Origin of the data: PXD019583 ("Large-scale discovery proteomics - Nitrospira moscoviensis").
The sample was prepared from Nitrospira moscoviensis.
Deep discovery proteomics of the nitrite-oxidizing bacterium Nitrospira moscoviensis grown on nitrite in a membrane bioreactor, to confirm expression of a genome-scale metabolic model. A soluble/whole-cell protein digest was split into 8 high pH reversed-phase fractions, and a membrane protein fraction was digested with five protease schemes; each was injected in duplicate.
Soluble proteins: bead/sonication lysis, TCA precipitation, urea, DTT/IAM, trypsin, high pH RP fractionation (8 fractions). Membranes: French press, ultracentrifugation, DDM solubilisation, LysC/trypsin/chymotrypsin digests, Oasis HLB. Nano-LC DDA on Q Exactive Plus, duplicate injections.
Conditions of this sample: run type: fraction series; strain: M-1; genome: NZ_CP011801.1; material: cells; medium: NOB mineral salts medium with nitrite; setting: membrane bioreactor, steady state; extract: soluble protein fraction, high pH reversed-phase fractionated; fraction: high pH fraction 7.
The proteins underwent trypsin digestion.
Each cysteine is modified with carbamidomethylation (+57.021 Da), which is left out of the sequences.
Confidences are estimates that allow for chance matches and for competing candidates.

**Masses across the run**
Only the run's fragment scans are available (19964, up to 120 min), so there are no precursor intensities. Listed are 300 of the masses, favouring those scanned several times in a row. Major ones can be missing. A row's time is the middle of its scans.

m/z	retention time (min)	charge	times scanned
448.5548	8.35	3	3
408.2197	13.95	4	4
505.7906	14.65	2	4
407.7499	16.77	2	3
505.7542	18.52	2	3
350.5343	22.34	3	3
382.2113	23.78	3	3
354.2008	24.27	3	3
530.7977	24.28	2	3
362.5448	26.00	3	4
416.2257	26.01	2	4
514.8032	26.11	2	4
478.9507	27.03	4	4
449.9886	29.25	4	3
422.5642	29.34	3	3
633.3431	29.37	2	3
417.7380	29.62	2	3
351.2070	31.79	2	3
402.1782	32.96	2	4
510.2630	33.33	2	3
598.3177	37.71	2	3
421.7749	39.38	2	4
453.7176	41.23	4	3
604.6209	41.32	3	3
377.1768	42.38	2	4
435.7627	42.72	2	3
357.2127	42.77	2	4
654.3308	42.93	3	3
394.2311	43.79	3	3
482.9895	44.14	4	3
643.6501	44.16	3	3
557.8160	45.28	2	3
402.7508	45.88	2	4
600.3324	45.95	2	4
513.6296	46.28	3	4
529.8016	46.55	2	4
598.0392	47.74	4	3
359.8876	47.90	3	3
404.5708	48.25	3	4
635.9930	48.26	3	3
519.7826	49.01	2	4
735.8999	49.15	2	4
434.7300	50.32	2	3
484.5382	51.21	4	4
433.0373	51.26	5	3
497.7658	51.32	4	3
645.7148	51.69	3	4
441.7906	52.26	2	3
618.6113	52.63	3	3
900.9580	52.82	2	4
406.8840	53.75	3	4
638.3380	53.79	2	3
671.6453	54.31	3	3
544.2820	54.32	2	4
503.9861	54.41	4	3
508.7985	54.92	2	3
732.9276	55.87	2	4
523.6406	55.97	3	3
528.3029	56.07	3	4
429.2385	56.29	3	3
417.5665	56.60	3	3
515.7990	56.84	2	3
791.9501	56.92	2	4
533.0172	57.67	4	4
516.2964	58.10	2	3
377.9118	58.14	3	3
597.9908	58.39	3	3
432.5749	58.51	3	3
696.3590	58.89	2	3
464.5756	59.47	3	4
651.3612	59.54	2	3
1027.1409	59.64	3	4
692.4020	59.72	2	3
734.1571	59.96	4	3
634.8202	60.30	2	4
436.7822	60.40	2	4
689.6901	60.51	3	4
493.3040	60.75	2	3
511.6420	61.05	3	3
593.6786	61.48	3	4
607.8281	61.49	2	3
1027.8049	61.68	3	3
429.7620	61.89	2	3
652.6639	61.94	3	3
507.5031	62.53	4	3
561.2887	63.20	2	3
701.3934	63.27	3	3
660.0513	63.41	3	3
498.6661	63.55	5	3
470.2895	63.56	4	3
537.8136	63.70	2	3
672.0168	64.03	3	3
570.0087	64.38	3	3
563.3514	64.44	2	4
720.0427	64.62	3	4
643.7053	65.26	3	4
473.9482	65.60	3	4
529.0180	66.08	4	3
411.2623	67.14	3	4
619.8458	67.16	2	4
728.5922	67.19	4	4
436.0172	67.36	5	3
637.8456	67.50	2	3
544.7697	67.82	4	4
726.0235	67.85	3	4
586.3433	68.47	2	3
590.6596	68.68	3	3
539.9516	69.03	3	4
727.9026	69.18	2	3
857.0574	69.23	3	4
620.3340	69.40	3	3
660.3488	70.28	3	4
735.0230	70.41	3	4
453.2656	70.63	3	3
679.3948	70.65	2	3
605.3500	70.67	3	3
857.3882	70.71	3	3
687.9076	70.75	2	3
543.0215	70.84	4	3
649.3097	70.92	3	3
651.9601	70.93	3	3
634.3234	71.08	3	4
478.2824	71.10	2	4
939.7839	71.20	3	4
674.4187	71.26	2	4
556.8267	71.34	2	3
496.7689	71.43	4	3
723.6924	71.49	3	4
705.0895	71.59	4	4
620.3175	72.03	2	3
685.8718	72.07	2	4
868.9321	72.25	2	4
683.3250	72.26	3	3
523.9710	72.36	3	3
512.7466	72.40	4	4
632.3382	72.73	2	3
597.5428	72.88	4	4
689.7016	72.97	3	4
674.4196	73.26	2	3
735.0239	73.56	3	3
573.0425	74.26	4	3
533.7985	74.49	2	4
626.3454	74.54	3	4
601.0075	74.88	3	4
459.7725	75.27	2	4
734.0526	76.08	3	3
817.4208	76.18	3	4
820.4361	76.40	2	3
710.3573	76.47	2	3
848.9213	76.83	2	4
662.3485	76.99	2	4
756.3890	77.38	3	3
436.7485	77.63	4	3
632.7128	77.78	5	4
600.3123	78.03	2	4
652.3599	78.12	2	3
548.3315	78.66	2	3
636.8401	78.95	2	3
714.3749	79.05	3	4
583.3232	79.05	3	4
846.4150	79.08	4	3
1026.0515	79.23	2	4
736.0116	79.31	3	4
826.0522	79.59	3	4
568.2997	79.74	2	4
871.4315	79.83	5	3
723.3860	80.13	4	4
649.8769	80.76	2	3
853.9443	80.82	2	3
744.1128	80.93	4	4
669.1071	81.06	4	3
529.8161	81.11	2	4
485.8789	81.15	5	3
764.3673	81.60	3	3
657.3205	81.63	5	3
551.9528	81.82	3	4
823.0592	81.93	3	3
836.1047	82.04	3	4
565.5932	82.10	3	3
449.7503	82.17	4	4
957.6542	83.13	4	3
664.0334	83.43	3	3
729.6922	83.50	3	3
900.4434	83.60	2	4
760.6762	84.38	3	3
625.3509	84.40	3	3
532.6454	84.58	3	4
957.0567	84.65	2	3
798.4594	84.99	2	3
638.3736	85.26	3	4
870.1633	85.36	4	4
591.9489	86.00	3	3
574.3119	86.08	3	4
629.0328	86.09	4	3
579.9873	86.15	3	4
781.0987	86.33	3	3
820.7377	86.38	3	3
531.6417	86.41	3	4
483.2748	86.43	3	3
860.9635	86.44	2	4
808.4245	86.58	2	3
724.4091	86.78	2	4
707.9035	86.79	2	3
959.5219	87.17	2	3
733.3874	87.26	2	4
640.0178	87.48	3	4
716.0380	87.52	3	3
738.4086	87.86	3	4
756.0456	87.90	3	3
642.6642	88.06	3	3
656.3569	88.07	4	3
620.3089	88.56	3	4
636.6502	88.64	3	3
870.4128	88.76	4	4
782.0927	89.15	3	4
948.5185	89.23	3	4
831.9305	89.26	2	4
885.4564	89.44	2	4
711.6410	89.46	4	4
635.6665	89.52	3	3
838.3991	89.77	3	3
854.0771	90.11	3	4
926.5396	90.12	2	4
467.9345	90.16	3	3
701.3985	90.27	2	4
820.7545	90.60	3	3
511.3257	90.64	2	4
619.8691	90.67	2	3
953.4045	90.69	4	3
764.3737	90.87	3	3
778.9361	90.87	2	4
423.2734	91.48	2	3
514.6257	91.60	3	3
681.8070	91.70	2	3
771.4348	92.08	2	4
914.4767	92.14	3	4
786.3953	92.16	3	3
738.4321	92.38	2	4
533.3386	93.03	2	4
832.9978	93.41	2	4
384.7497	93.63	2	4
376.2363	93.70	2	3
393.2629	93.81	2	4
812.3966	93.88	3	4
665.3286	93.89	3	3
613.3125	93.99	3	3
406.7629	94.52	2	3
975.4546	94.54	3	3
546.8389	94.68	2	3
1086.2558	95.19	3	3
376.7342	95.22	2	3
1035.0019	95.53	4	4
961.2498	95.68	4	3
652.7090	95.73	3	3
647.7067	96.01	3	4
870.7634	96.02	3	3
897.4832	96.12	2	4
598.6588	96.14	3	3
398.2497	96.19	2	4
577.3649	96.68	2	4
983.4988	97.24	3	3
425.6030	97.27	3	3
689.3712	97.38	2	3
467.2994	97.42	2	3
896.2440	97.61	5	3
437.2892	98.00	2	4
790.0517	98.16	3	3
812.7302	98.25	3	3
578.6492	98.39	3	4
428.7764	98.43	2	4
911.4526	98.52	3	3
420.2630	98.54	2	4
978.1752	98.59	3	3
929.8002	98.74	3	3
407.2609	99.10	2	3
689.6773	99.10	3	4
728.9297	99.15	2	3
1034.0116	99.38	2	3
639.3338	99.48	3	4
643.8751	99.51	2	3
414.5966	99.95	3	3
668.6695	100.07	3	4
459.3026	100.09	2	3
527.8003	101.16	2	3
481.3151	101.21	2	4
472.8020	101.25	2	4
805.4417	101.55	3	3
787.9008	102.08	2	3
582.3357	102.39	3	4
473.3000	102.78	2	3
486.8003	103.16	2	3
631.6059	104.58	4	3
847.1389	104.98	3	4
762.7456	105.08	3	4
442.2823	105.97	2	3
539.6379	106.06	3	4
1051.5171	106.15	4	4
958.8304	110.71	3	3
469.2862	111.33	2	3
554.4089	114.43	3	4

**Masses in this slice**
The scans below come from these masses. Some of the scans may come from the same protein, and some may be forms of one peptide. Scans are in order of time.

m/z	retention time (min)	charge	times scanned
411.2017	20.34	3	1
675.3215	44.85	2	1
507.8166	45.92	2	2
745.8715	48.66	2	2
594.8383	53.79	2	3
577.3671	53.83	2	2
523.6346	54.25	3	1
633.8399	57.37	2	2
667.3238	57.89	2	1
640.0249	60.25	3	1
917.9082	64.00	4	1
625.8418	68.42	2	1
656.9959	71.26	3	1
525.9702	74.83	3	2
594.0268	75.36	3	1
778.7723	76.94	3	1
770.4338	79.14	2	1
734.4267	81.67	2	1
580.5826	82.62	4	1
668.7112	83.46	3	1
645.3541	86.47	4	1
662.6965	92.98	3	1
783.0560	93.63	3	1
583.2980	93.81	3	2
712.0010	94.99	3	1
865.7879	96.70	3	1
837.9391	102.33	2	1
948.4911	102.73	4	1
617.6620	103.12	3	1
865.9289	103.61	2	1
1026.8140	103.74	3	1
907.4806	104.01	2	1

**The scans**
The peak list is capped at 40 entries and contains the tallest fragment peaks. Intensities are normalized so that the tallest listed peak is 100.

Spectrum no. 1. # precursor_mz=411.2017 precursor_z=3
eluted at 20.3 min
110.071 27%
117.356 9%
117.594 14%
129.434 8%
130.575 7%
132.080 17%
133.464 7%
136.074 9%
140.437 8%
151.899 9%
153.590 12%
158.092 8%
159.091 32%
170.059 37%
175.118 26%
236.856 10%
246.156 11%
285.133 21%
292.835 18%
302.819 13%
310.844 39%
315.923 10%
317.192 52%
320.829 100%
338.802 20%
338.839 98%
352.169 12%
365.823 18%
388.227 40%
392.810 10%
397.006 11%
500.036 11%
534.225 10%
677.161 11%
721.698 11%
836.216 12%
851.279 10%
Best hit: WFHSTGQAAAR (high, 90%)
Protein: histidine kinase (NITMOv2_3271, A0A0K2GFN3)
What each peak is:
  175.12 y1
  246.16 y2
  317.19 y3
  388.23 y4
  158.09 y1-NH3
  110.07 imm H
  159.09 imm W

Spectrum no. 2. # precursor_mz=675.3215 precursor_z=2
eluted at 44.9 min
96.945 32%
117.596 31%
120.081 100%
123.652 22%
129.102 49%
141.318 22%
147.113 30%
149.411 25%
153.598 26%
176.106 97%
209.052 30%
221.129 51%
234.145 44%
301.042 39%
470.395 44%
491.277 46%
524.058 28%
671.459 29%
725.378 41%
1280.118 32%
Best hit: FTTGAM[Oxidation]SFGSISK (high, 90%)
Protein: Glutamate synthase [NADPH] large chain (gltB, A0A0K2GHL8)
What each peak is:
  147.11 y1
  234.15 y2
  491.28 y5
  725.38 y7
  129.10 y1-H2O
  221.13 a2
  120.08 imm F

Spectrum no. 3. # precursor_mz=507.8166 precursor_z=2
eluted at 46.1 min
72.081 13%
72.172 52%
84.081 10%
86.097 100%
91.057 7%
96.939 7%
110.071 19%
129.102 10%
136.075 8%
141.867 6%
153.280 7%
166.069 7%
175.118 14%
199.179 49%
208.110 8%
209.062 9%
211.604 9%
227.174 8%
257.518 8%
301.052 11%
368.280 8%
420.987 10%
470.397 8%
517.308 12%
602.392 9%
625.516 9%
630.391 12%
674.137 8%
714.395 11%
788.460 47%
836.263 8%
Best hit: LLGTLAVATR (high, 90%)
Protein: histidine kinase (NITMOv2_3271, A0A0K2GFN3)
What each peak is:
  175.12 y1
  517.31 y5
  630.39 y6
  788.46 y8
  227.17 b2
  199.18 a2
  72.08 imm V
  86.10 imm L/I

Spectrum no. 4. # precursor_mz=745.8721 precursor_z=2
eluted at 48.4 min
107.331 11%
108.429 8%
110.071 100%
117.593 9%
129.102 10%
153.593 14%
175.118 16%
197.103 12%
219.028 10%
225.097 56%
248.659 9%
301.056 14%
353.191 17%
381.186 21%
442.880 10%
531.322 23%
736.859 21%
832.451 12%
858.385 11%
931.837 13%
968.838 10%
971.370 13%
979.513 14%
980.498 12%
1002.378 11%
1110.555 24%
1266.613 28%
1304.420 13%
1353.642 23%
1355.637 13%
Best hit: HSGVMFVSDVAVSR (high, 90%)
Protein: Nitrogen regulatory protein P-II (NITMOv2_3003, A0A0K2GEN6)
What each peak is:
  175.12 y1
  531.32 y5
  832.45 y8
  979.51 y9
  1110.56 y10
  225.10 b2
  381.19 b4
  197.10 a2
  353.19 a4
  736.86 precursor-H2O^2
  110.07 imm H

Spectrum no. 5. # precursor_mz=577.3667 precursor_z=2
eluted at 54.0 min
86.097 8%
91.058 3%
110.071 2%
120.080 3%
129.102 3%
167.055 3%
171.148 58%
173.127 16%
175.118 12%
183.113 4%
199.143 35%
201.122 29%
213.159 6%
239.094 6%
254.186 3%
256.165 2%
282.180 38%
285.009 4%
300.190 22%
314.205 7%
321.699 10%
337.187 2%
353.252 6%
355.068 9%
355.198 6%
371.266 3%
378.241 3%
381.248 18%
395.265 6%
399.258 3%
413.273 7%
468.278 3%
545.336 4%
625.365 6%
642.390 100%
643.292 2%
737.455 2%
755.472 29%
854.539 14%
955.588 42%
Best hit: VVTVLPGTVIR (very high, 99%)
Protein: Putative Transcriptional regulator, Crp/Fnr family (NITMOv2_3277, A0A0K2GFD1)
What each peak is:
  175.12 y1
  545.34 y5
  642.39 y6
  321.70 y6^2
  755.47 y7
  378.24 y7^2
  854.54 y8
  955.59 y9
  199.14 b2
  300.19 b3
  399.26 b4
  625.37 y6-NH3
  282.18 b3-H2O
  381.25 b4-H2O
  171.15 a2
  371.27 a4
  173.13 int VT-CO
  183.11 int VT-H2O
  201.12 int VT
  213.16 int VL
  314.21 int TVL
  355.20 int PGTV
  413.27 int VTVL
  468.28 int PGTVI
  86.10 imm L/I

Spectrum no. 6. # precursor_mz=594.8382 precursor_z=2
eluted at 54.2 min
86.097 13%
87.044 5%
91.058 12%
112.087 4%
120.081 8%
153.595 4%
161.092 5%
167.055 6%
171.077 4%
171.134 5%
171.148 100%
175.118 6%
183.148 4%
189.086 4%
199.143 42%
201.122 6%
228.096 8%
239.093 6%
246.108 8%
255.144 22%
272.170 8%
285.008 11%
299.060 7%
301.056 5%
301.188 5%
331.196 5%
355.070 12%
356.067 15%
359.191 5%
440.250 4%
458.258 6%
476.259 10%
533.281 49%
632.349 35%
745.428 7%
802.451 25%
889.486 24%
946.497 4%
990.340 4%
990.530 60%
Best hit: VVTSGLVGGFPR (very high, 99%)
Protein: Cell shape-determining protein MreC (NITMOv2_0869, A0A0K2G8W5)
What each peak is:
  175.12 y1
  272.17 y2
  476.26 y4
  533.28 y5
  632.35 y6
  745.43 y7
  802.45 y8
  889.49 y9
  990.53 y10
  199.14 b2
  255.14 y2-NH3
  171.15 a2
  161.09 int TS-CO
  171.08 int TS-H2O
  189.09 int TS
  201.12 int VT
  228.10 int TSG-H2O
  246.11 int TSG
  359.19 int TSGL
  86.10 imm L/I
  112.09 imm R-NH3
  120.08 imm F

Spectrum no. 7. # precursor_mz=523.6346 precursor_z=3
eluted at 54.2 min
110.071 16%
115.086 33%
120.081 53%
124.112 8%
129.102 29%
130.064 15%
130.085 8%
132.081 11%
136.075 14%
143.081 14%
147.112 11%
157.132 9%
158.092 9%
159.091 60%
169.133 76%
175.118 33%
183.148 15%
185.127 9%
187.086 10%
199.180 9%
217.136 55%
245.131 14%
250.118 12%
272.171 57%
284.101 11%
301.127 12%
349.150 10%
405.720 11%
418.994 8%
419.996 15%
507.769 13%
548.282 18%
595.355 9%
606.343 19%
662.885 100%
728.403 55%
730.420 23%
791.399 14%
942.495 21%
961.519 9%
Best hit: IMLLRPDATAQIAR (high, 90%)
Protein: ATP phosphoribosyltransferase regulatory subunit (hisZ, A0A0K2GGU9)
What each peak is:
  175.12 y1
  730.42 y7
  942.50 y9
  606.34 y11^2
  662.89 y12^2
  728.40 y13^2
  245.13 b2
  158.09 y1-NH3
  217.14 a2

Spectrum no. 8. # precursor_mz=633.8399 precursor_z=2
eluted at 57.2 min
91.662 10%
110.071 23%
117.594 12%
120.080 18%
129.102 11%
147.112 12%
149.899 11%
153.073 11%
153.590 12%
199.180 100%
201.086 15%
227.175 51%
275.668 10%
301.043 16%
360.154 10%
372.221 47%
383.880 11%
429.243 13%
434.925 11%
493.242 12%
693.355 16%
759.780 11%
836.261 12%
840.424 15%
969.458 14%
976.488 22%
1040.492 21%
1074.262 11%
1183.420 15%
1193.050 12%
Best hit: ILAEFSLM[Oxidation]AQK (very high, 99%)
Protein: Transcriptional regulatory protein LiaR (liaR, A0A0K2G7I0)
What each peak is:
  147.11 y1
  493.24 y4
  693.36 y6
  840.42 y7
  969.46 y8
  1040.49 y9
  227.18 b2
  129.10 y1-H2O
  429.24 y4-CH4SO
  199.18 a2
  201.09 int AE
  120.08 imm F

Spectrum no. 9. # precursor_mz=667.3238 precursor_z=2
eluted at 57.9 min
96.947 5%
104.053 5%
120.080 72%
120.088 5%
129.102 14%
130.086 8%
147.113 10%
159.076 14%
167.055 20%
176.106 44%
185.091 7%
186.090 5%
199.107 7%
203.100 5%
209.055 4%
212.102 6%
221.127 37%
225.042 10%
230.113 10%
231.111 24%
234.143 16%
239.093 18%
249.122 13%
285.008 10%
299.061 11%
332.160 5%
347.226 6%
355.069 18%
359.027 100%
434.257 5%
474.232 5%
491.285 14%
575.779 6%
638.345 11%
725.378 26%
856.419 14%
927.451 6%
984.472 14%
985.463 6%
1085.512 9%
Against scan 2, this peptide measures about 16.00 Da lighter. The peaks in common include that scan's y1, y2, y5 and y7.
Best hit: FTTGAMSFGSISK (very high, 99%)
Protein: Glutamate synthase [NADPH] large chain (gltB, A0A0K2GHL8)
What each peak is:
  147.11 y1
  234.14 y2
  347.23 y3
  434.26 y4
  491.29 y5
  638.35 y6
  725.38 y7
  856.42 y8
  927.45 y9
  984.47 y10
  1085.51 y11
  249.12 b2
  129.10 y1-H2O
  130.09 y1-NH3
  231.11 b2-H2O
  332.16 b3-H2O
  221.13 a2
  159.08 int TG
  185.09 int TT-H2O
  203.10 int TT
  212.10 int TGA-H2O
  230.11 int TGA
  104.05 imm M
  120.08 imm F

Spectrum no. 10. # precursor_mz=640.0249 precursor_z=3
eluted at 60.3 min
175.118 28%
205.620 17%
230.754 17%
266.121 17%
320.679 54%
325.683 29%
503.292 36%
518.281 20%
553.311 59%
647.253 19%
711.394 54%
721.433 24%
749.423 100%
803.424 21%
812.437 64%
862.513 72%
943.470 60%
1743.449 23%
Best hit: DRPALPVIIMTAHGTVAR (very high, 99%)
Protein: Acetoacetate metabolism regulatory protein AtoC (atoC, A0A0K2GID8)
What each peak is:
  175.12 y1
  503.29 y5
  320.68 y6^2
  711.39 y7
  812.44 y8
  943.47 y9
  553.31 b5
  325.68 b6^2
  749.42 b7
  862.51 b8
  721.43 a7
  266.12 int AHG

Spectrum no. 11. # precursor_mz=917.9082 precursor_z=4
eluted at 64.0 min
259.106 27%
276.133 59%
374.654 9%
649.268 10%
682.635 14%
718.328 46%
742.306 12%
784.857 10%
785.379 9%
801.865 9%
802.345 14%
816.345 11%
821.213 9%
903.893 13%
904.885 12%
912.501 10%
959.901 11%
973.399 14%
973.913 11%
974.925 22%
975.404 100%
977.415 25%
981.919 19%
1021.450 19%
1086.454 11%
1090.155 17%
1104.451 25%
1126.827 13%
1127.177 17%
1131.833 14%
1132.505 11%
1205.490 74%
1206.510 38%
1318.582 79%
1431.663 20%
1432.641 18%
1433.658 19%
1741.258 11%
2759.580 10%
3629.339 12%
Best hit: FQQGFFSVSRPCGQCEGAGHIITEPCPTCQGR (high, 90%)
Protein: Chaperone protein DnaJ (dnaJ, A0A0K2GD60)
What each peak is:
  718.33 y6
  975.40 y8
  1104.45 y9
  1205.49 y10
  1318.58 y11
  1431.66 y12
  1131.83 y30^3
  276.13 b2
  259.11 b2-NH3

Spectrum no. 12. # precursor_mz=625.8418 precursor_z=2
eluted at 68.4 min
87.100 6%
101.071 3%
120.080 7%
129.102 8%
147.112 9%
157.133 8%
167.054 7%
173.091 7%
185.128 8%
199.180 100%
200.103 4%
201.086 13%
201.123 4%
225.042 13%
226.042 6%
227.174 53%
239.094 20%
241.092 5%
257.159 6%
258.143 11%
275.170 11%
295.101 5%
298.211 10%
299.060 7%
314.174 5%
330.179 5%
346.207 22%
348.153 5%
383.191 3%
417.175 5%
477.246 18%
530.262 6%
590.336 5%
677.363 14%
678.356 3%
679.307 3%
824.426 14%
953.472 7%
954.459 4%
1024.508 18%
Against scan 8, the neutral mass is about 16.00 Da lighter. Recurring here: scan 8's b2 and y1. Moved by the same mass: scan 8's y4 to 477.25, y6 to 677.36, y7 to 824.43, y8 to 953.47, y9 to 1024.51.
Best hit: ILAEFSLMAQK (very high, 99%)
Protein: Transcriptional regulatory protein LiaR (liaR, A0A0K2G7I0)
What each peak is:
  147.11 y1
  275.17 y2
  346.21 y3
  477.25 y4
  590.34 y5
  677.36 y6
  824.43 y7
  953.47 y8
  1024.51 y9
  227.17 b2
  298.21 b3
  129.10 y1-H2O
  257.16 y2-H2O
  258.14 y2-NH3
  330.18 y6-H2O^2
  199.18 a2
  157.13 int LA-CO
  173.09 int AE-CO
  185.13 int LA
  200.10 int AQ
  201.09 int AE
  201.12 int SL
  348.15 int AEF
  101.07 imm Q
  120.08 imm F

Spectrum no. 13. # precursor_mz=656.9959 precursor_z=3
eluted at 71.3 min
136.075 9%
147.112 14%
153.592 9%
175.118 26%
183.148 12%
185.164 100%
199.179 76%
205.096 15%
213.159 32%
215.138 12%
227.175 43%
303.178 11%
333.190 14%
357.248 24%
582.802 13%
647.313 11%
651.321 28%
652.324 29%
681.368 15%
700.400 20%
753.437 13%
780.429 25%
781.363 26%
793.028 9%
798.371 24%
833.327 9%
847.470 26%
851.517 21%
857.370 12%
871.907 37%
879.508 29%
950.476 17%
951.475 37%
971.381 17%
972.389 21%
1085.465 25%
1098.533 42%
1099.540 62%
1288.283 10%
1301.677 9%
Best hit: ILFGMNEMGLASNRPYR (high, 90%)
Protein: DNA gyrase subunit A (gyrA, A0A0K2G694)
What each peak is:
  175.12 y1
  582.80 y10^2
  647.31 y11^2
  798.37 y14^2
  871.91 y15^2
  227.18 b2
  199.18 a2
  651.32 precursor-NH3^3
  136.08 imm Y

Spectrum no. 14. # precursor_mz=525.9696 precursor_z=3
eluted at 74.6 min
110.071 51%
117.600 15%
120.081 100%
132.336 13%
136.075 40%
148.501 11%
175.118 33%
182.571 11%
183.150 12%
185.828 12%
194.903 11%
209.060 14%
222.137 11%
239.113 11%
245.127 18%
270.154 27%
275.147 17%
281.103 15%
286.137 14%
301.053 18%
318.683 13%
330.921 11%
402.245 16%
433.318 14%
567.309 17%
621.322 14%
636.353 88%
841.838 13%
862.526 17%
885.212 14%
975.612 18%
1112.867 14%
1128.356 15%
Best hit: FPADGLLLLPHGVAR (very high, 99%)
Protein: Transmembrane protein (NITMOv2_0427, A0A0K2G7D0)
What each peak is:
  175.12 y1
  402.25 y4
  270.15 y5^2
  636.35 y6
  318.68 y6^2
  862.53 y8
  975.61 y9
  245.13 b2
  286.14 int DGL
  567.31 int PADGLL
  110.07 imm H
  120.08 imm F

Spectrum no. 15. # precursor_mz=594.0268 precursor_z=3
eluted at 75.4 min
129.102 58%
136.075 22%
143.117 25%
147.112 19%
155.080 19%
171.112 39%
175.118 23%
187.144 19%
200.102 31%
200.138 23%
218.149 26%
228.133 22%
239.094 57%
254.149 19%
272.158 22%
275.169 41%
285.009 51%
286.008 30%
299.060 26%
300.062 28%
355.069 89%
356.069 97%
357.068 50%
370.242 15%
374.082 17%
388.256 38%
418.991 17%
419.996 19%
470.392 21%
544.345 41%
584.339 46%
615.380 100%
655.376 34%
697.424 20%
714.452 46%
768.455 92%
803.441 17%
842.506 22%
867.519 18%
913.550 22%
Best hit: IAKGDVLAVAQVAGVLGAK (very high, 99%)
Protein: Cyclic pyranopterin monophosphate synthase (moaC, A0A0K2GAF4)
What each peak is:
  147.11 y1
  218.15 y2
  275.17 y3
  388.26 y4
  544.35 y6
  615.38 y7
  714.45 y8
  842.51 y9
  913.55 y10
  370.24 b4
  584.34 b6
  697.42 b7
  768.46 b8
  867.52 b9
  129.10 y1-H2O
  200.14 y2-H2O
  228.13 int VAG

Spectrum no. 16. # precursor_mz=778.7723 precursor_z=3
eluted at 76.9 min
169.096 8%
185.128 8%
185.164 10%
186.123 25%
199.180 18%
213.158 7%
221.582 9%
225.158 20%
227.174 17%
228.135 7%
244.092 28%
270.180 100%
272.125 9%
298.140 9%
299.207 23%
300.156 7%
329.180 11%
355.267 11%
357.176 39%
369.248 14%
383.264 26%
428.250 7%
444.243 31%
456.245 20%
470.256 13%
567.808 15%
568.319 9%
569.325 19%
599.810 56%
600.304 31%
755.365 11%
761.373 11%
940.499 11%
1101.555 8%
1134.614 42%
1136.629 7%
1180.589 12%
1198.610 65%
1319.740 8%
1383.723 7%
Best hit: GVLIVGDALIGKPPGSVGM[Oxidation]LPAEK (high, 90%)
Protein: Metallo-beta-lactamase domain-containing protein (NITMOv2_1319, A0A0K2GAX6)
What each peak is:
  444.24 y4
  1101.56 y11
  1198.61 y12
  599.81 y12^2
  1383.72 y14
  270.18 b3
  383.26 b4
  329.18 y3-H2O
  940.50 y10-CH4SO
  1134.61 y12-CH4SO
  1180.59 y12-H2O
  567.81 y12-CH4SO^2
  355.27 a4
  169.10 int PA
  185.13 int AL
  185.16 int VL-CO
  186.12 int GK
  199.18 int LI-CO
  213.16 int VL
  227.17 int LI
  244.09 int GDA
  272.13 int VGD
  298.14 int PAE
  299.21 int IGK
  300.16 int DAL
  357.18 int GDAL

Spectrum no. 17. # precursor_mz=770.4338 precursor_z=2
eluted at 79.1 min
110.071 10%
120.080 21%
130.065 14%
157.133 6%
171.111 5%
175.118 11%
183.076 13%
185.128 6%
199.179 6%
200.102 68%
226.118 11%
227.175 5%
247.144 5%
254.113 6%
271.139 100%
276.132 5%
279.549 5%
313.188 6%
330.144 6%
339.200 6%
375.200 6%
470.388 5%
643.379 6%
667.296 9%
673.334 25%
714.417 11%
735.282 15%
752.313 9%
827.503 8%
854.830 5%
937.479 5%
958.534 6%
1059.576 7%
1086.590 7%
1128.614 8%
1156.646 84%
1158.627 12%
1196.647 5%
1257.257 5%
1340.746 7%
Best hit: AQALPTMIAAQVIGR (very high, 99%)
Protein: Cell shape-determining protein MreC (NITMOv2_0869, A0A0K2G8W5)
What each peak is:
  175.12 y1
  643.38 y6
  714.42 y7
  827.50 y8
  958.53 y9
  1059.58 y10
  1156.65 y11
  1340.75 y13
  200.10 b2
  271.14 b3
  183.08 b2-NH3
  254.11 b3-NH3
  157.13 int AL-CO
  171.11 int IG
  185.13 int AL
  330.14 int PTM

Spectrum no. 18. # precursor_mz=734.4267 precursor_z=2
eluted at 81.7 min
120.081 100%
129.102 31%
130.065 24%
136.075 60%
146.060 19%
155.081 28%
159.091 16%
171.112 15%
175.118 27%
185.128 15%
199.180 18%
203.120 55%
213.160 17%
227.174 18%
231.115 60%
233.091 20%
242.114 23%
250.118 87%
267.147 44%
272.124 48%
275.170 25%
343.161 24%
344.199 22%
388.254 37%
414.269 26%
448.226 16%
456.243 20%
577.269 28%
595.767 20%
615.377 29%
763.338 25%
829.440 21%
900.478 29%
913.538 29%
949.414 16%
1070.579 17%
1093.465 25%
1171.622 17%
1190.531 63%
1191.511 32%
Against scan 15, this peptide measures about 312.22 Da lighter. Recurring here: that scan's y3, y4, y7 and y10. Moved by the same mass: that scan's b6 to 272.12 (b3 here), b8 to 456.24 (b5 here).
Best hit: GDVLAVAQVAGVLGAK (high, 90%)
Protein: Cyclic pyranopterin monophosphate synthase (moaC, A0A0K2GAF4)
What each peak is:
  275.17 y3
  388.25 y4
  615.38 y7
  913.54 y10
  272.12 b3
  456.24 b5
  129.10 y1-H2O

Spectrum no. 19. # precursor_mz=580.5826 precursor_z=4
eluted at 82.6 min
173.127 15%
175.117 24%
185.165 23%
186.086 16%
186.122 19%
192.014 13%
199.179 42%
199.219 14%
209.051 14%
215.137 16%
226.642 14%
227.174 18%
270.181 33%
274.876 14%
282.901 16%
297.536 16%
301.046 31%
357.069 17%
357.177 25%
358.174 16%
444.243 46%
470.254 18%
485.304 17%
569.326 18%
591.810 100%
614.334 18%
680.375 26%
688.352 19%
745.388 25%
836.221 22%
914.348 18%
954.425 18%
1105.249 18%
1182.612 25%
Best hit: not identified

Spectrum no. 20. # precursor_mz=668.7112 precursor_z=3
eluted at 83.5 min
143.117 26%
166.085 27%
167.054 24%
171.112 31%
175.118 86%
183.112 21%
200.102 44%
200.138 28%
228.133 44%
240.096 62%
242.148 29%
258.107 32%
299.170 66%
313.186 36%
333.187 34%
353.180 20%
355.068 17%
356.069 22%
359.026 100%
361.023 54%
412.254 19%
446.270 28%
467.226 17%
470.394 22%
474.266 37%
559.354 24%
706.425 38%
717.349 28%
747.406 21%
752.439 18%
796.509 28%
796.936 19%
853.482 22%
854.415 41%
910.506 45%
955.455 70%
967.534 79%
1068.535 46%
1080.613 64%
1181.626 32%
Best hit: LGIQVAQILLTHQDLADR (high, 90%)
Protein: Glutamate 5-kinase (proB, A0A0K2G8X7)
What each peak is:
  175.12 y1
  474.27 y4
  717.35 y6
  854.42 y7
  955.46 y8
  1068.54 y9
  1181.63 y10
  747.41 y13^2
  796.94 y14^2
  171.11 b2
  412.25 b4
  143.12 a2
  299.17 int GIQ
  313.19 int AQI

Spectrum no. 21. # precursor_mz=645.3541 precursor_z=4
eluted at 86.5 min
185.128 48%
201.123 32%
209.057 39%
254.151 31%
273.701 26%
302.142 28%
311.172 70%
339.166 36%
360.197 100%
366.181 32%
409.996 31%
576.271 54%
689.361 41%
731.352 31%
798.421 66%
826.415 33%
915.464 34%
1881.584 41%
Best hit: QGGIIALSLEGGDKLISVHLTDGQR at M+1 (low, 60%)
Protein: DNA gyrase subunit A (gyrA, A0A0K2G694), if the peptide is right
What each peak is:
  360.20 y3
  576.27 y5
  689.36 y6
  826.42 y7
  798.42 y15^2
  339.17 b4-NH3
  185.13 int IA
  201.12 int LS

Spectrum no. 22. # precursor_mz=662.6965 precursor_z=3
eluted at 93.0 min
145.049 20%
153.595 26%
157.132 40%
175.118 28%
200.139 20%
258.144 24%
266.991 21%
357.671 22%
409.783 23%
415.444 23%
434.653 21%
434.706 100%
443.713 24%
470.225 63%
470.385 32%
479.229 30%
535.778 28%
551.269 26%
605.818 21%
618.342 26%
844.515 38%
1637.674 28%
Best hit: DRHAAYATALALLAASIEK at M+1 (high, 90%)
Protein: Adenylosuccinate lyase (purB, A0A0K2G9V1)
What each peak is:
  618.34 y6
  844.52 y8
  551.27 b5
  357.67 b6^2
  443.71 b8^2
  479.23 b9^2
  535.78 b10^2
  258.14 y2-H2O
  434.71 b8-H2O^2
  470.23 b9-H2O^2

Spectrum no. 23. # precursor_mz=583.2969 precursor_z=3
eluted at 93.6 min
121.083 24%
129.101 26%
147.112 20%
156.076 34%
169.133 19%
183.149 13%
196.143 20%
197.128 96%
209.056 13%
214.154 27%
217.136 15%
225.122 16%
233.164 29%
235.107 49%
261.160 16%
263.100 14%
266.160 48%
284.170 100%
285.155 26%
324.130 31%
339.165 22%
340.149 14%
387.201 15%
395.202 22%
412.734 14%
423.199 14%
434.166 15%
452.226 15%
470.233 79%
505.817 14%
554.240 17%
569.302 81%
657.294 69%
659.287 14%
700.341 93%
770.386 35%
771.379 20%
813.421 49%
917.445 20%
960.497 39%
Best hit: QLDFNGLFLMVGEHK (very high, 99%)
Protein: Metallo-beta-lactamase domain-containing protein (NITMOv2_1319, A0A0K2GAX6)
What each peak is:
  147.11 y1
  284.17 y2
  470.23 y4
  569.30 y5
  285.16 y5^2
  700.34 y6
  813.42 y7
  960.50 y8
  129.10 y1-H2O
  266.16 y2-H2O
  395.20 y3-H2O
  452.23 y4-H2O
  225.12 b2-NH3
  339.17 b3-H2O
  340.15 b3-NH3
  657.29 b6-H2O
  770.39 b7-H2O
  917.45 b8-H2O
  214.15 a2
  233.16 int LF-CO
  235.11 int DF-CO
  261.16 int LF
  263.10 int DF
  324.13 int GEH
  423.20 int VGEH
  434.17 int DFNG

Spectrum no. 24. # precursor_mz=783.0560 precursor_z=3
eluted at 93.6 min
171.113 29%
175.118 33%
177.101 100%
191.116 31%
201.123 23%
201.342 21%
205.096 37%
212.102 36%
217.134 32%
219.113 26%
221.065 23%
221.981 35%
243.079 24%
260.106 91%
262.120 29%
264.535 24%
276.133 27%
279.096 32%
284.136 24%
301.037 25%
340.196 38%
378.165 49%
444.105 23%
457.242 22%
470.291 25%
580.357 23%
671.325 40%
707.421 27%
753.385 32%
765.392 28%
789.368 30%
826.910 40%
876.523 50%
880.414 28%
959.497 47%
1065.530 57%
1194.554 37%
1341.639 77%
Best hit: GFGFAVVQTVFEGKDVNTFER (high, 90%)
Protein: Thioredoxin domain-containing protein (NITMOv2_0100, A0A0K2G6I3)
What each peak is:
  175.12 y1
  765.39 y6
  880.41 y7
  1065.53 y9
  1341.64 y11
  671.33 y11^2
  205.10 b2
  262.12 b3
  177.10 a2
  276.13 int GFA
  378.17 int TFE
  457.24 int KDVN

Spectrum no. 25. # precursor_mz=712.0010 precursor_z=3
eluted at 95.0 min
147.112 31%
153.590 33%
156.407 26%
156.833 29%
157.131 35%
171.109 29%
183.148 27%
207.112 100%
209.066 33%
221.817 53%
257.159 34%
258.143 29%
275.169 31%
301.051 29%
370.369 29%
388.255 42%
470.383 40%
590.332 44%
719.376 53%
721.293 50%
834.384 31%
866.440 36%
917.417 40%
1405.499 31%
Best hit: SFGYHELTFDAFEMALQK (high, 90%)
Protein: Light-independent protochlorophyllide reductase subunit B-like C-terminal domain-containing protein (NITMOv2_0362, A0A0K2G763)
What each peak is:
  147.11 y1
  275.17 y2
  388.26 y3
  590.33 y5
  719.38 y6
  866.44 y7
  721.29 b6
  834.38 b7
  257.16 y2-H2O
  258.14 y2-NH3
  917.42 b8-H2O
  207.11 a2

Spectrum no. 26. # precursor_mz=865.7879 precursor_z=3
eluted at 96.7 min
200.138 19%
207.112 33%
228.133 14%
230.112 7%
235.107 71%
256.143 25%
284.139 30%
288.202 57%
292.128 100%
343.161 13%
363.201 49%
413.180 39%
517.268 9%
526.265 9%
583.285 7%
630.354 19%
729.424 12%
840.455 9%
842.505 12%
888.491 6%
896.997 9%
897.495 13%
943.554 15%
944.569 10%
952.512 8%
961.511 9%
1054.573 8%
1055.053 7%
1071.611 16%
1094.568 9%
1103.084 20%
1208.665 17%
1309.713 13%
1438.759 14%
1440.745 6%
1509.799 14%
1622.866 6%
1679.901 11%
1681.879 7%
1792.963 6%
Best hit: YAGVPWELGLAETHQTLVLNDLR (very high, 99%)
Protein: Glutamate synthase [NADPH] large chain (gltB, A0A0K2GHL8)
What each peak is:
  288.20 y2
  517.27 y4
  630.35 y5
  729.42 y6
  842.51 y7
  943.55 y8
  1071.61 y9
  1208.67 y10
  1309.71 y11
  1438.76 y12
  1509.80 y13
  1622.87 y14
  1679.90 y15
  840.46 y15^2
  1792.96 y16
  897.00 y16^2
  961.51 y17^2
  1103.08 y19^2
  235.11 b2
  292.13 b3
  888.49 y16-NH3^2
  952.51 y17-H2O^2
  1094.57 y19-NH3^2
  207.11 a2
  200.14 int LN-CO
  228.13 int LN
  230.11 int QT
  256.14 int PW-CO
  284.14 int PW
  343.16 int LND
  413.18 int PWE
  526.27 int PWEL
  583.29 int PWELG
  897.50 y16^2 iso1

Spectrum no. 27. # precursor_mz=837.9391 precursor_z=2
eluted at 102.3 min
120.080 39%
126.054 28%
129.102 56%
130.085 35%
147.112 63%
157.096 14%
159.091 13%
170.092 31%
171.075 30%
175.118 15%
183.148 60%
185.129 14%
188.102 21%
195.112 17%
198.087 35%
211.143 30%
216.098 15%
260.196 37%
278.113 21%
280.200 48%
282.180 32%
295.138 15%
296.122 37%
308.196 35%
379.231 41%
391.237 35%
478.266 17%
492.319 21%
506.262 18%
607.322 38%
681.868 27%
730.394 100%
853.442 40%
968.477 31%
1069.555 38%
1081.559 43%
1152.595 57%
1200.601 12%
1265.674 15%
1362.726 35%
Best hit: QSPPIALDFVTDMLK (very high, 99%)
Protein: Light-independent protochlorophyllide reductase subunit B-like C-terminal domain-containing protein (NITMOv2_0362, A0A0K2G763)
What each peak is:
  147.11 y1
  260.20 y2
  391.24 y3
  506.26 y4
  853.44 y7
  968.48 y8
  1081.56 y9
  1152.60 y10
  1265.67 y11
  1362.73 y12
  681.87 y12^2
  730.39 y13^2
  216.10 b2
  129.10 y1-H2O
  130.09 y1-NH3
  198.09 b2-H2O
  295.14 b3-H2O
  296.12 b3-NH3
  188.10 a2
  183.15 int PI-CO
  185.13 int IA
  195.11 int PP
  211.14 int PI
  282.18 int PIA
  308.20 int PPI
  379.23 int PPIA
  492.32 int PPIAL
  120.08 imm F

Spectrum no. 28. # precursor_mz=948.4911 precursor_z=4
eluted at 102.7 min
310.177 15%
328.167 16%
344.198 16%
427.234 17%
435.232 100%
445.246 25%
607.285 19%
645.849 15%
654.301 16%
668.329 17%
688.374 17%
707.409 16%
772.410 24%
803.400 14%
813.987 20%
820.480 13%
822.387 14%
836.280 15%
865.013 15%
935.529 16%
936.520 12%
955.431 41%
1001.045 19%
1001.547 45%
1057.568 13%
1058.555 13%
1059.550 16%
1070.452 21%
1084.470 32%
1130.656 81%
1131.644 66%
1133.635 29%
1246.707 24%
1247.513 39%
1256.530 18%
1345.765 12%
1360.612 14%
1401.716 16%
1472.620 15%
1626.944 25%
Best hit: MVITPMVVEGQEAVSSMGTDTPLAVLSERPQLLYK at M+1 (high, 90%)
Protein: Glutamate synthase [NADPH] large chain (gltB, A0A0K2GHL8)
What each peak is:
  310.18 y2
  1133.64 y9
  1246.71 y10
  1345.77 y11
  1626.94 y14
  813.99 y14^2
  1001.05 y18^2
  344.20 b3
  445.25 b4
  772.41 b7
  1057.57 y19-H2O^2
  427.23 b4-H2O
  328.17 int PMV
  1001.55 y18^2 iso1

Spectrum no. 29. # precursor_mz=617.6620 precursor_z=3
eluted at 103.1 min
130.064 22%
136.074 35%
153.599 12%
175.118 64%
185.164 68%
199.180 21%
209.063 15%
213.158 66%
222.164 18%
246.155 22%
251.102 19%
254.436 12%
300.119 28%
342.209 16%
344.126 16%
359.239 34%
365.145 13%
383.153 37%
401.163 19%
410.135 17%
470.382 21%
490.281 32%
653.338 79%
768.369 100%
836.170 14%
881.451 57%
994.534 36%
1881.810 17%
Best hit: VIMPDSTILIDYMLAR (very high, 99%)
Protein: Adenylosuccinate lyase (purB, A0A0K2G9V1)
What each peak is:
  175.12 y1
  246.16 y2
  359.24 y3
  490.28 y4
  653.34 y5
  768.37 y6
  881.45 y7
  994.53 y8
  213.16 b2
  342.21 y3-NH3
  185.16 a2
  300.12 int PDS
  344.13 int MPD
  401.16 int PDST
  410.14 int DYM
  136.07 imm Y

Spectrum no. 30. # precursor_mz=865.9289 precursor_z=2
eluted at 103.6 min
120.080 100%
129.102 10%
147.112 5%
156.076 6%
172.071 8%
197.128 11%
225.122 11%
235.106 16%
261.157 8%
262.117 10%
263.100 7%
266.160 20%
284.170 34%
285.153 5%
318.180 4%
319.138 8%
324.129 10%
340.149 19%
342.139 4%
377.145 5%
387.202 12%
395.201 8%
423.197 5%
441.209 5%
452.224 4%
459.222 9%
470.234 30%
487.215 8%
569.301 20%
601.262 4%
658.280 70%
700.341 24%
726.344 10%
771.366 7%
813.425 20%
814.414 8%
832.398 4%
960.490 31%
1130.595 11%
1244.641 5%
Compared with scan 23, this peptide measures about 17.03 Da lighter. The peaks in common include that scan's y1, y2, y4, y5, y6, y7 and y8.
Best hit: [Gln->pyro-Glu]-QLDFNGLFLMVGEHK (very high, 99%)
Protein: Metallo-beta-lactamase domain-containing protein (NITMOv2_1319, A0A0K2GAX6)
What each peak is:
  147.11 y1
  284.17 y2
  470.23 y4
  569.30 y5
  700.34 y6
  813.43 y7
  960.49 y8
  1130.60 y10
  1244.64 y11
  225.12 b2
  340.15 b3
  487.22 b4
  601.26 b5
  658.28 b6
  771.37 b7
  129.10 y1-H2O
  266.16 y2-H2O
  395.20 y3-H2O
  452.22 y4-H2O
  197.13 a2
  459.22 a4
  172.07 int NG
  235.11 int DF-CO
  261.16 int LF
  262.12 int FN
  263.10 int DF
  285.15 int NGL
  318.18 int GLF
  319.14 int FNG
  324.13 int GEH
  377.15 int DFN
  423.20 int VGEH
  120.08 imm F

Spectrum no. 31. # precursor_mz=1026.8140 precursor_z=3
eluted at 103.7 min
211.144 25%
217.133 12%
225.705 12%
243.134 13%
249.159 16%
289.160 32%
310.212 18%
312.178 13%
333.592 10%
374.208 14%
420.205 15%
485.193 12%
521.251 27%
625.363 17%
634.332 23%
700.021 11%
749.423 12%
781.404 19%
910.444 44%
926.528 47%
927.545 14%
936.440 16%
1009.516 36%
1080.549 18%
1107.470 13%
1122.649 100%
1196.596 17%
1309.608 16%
Best hit: LYPIVYEQQSDSACLDNAVEFLTMGGR at M+2 (high, 85%)
Protein: Glutamate synthase [NADPH] large chain (gltB, A0A0K2GHL8)
What each peak is:
  289.16 y3
  420.21 y4
  521.25 y5
  634.33 y6
  781.40 y7
  910.44 y8
  1009.52 y9
  1080.55 y10
  1309.61 y12
  374.21 b3
  749.42 b6
  249.16 a2
  211.14 int PI
  310.21 int PIV

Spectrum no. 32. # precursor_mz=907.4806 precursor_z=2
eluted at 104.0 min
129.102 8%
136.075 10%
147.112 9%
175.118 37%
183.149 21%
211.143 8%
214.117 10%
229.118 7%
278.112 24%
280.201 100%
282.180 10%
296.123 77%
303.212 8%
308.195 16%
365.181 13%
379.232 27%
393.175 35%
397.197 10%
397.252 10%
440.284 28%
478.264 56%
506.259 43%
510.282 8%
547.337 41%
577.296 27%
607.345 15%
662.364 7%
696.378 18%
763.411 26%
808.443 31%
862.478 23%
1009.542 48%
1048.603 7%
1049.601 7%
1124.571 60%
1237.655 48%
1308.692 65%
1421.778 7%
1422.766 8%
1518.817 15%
Best hit: [Gln->pyro-Glu]-QSPPIALDFVTDMLKR (very high, 99%)
Protein: Light-independent protochlorophyllide reductase subunit B-like C-terminal domain-containing protein (NITMOv2_0362, A0A0K2G763)
What each peak is:
  175.12 y1
  303.21 y2
  547.34 y4
  662.36 y5
  763.41 y6
  862.48 y7
  1009.54 y8
  1124.57 y9
  1237.66 y10
  1308.69 y11
  1421.78 y12
  1518.82 y13
  808.44 y14^2
  296.12 b3
  393.18 b4
  506.26 b5
  577.30 b6
  278.11 b3-H2O
  365.18 a4
  478.26 a5
  183.15 int PI-CO
  211.14 int PI
  229.12 int LD
  282.18 int PIA
  308.20 int PPI
  379.23 int PPIA
  607.35 int PPIALD

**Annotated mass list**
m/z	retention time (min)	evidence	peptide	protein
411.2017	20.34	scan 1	WFHSTGQAAAR	histidine kinase (A0A0K2GFN3)
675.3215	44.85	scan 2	FTTGAM[Oxidation]SFGSISK	gltB
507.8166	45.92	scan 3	LLGTLAVATR	histidine kinase (A0A0K2GFN3)
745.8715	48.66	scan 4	HSGVMFVSDVAVSR	Nitrogen regulatory protein P-II (A0A0K2GEN6)
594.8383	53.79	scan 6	VVTSGLVGGFPR	Cell shape-determining protein MreC (A0A0K2G8W5)
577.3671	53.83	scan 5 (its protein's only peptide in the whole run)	VVTVLPGTVIR	Putative Transcriptional regulator, Crp/Fnr family (A0A0K2GFD1) (rests on one peptide)
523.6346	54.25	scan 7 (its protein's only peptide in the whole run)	IMLLRPDATAQIAR	hisZ (rests on one peptide)
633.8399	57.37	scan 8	ILAEFSLM[Oxidation]AQK	liaR
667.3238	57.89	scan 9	FTTGAMSFGSISK	gltB
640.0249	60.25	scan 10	DRPALPVIIMTAHGTVAR	atoC
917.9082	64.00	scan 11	FQQGFFSVSRPCGQCEGAGHIITEPCPTCQGR	dnaJ
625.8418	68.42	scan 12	ILAEFSLMAQK	liaR
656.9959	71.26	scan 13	ILFGMNEMGLASNRPYR	gyrA
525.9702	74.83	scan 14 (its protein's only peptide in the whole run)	FPADGLLLLPHGVAR	Transmembrane protein (A0A0K2G7D0) (rests on one peptide)
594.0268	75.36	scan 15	IAKGDVLAVAQVAGVLGAK	moaC
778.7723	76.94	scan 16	GVLIVGDALIGKPPGSVGM[Oxidation]LPAEK	Metallo-beta-lactamase domain-containing protein (A0A0K2GAX6)
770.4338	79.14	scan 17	AQALPTMIAAQVIGR	Cell shape-determining protein MreC (A0A0K2G8W5)
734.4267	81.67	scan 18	GDVLAVAQVAGVLGAK	moaC
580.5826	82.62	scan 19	not assigned	-
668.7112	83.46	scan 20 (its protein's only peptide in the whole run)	LGIQVAQILLTHQDLADR	proB (rests on one peptide)
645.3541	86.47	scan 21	QGGIIALSLEGGDKLISVHLTDGQR at M+1 (uncertain)	gyrA, if the peptide is right
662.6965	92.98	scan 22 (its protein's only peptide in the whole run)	DRHAAYATALALLAASIEK at M+1	purB (rests on one peptide)
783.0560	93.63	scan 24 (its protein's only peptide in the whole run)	GFGFAVVQTVFEGKDVNTFER	Thioredoxin domain-containing protein (A0A0K2G6I3) (rests on one peptide)
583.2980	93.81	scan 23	QLDFNGLFLMVGEHK	Metallo-beta-lactamase domain-containing protein (A0A0K2GAX6)
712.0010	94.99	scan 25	SFGYHELTFDAFEMALQK	Light-independent protochlorophyllide reductase subunit B-like C-terminal domain-containing protein (A0A0K2G763)
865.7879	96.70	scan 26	YAGVPWELGLAETHQTLVLNDLR	gltB
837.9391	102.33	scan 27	QSPPIALDFVTDMLK	Light-independent protochlorophyllide reductase subunit B-like C-terminal domain-containing protein (A0A0K2G763)
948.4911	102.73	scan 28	MVITPMVVEGQEAVSSMGTDTPLAVLSERPQLLYK at M+1	gltB
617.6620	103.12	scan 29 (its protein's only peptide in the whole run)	VIMPDSTILIDYMLAR	purB (rests on one peptide)
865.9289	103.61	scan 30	[Gln->pyro-Glu]-QLDFNGLFLMVGEHK	Metallo-beta-lactamase domain-containing protein (A0A0K2GAX6)
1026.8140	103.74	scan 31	LYPIVYEQQSDSACLDNAVEFLTMGGR at M+2	gltB
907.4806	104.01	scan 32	[Gln->pyro-Glu]-QSPPIALDFVTDMLKR	Light-independent protochlorophyllide reductase subunit B-like C-terminal domain-containing protein (A0A0K2G763)

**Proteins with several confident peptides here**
- Scans 1 and 3: 2 peptides of histidine kinase (NITMOv2_3271, A0A0K2GFN3). These scans cover residues 397-406 and 885-895 of its 1622 residues.
- Scans 2, 9, 26, 28 and 31: 4 peptides of Glutamate synthase [NADPH] large chain (gltB, A0A0K2GHL8). These scans cover residues 287-313, 484-518, 880-892 and 1067-1089 of its 1506 residues.
- Scans 6 and 17: 2 peptides of Cell shape-determining protein MreC (NITMOv2_0869, A0A0K2G8W5). These scans cover residues 115-129 and 222-233 of its 292 residues.
- Scans 15 and 18: 2 peptides of Cyclic pyranopterin monophosphate synthase (moaC, A0A0K2GAF4). These scans cover residues 49-67 of its 170 residues.
- Scans 16, 23 and 30: 2 peptides of Metallo-beta-lactamase domain-containing protein (NITMOv2_1319, A0A0K2GAX6). These scans cover residues 19-33 and 131-154 of its 198 residues.
- Scans 22 and 29: 2 peptides of Adenylosuccinate lyase (purB, A0A0K2G9V1). These scans cover residues 223-241 and 317-332 of its 450 residues.
- Scans 25, 27 and 32: 3 peptides of Light-independent protochlorophyllide reductase subunit B-like C-terminal domain-containing protein (NITMOv2_0362, A0A0K2G763). These scans cover residues 160-175 and 264-281 of its 333 residues.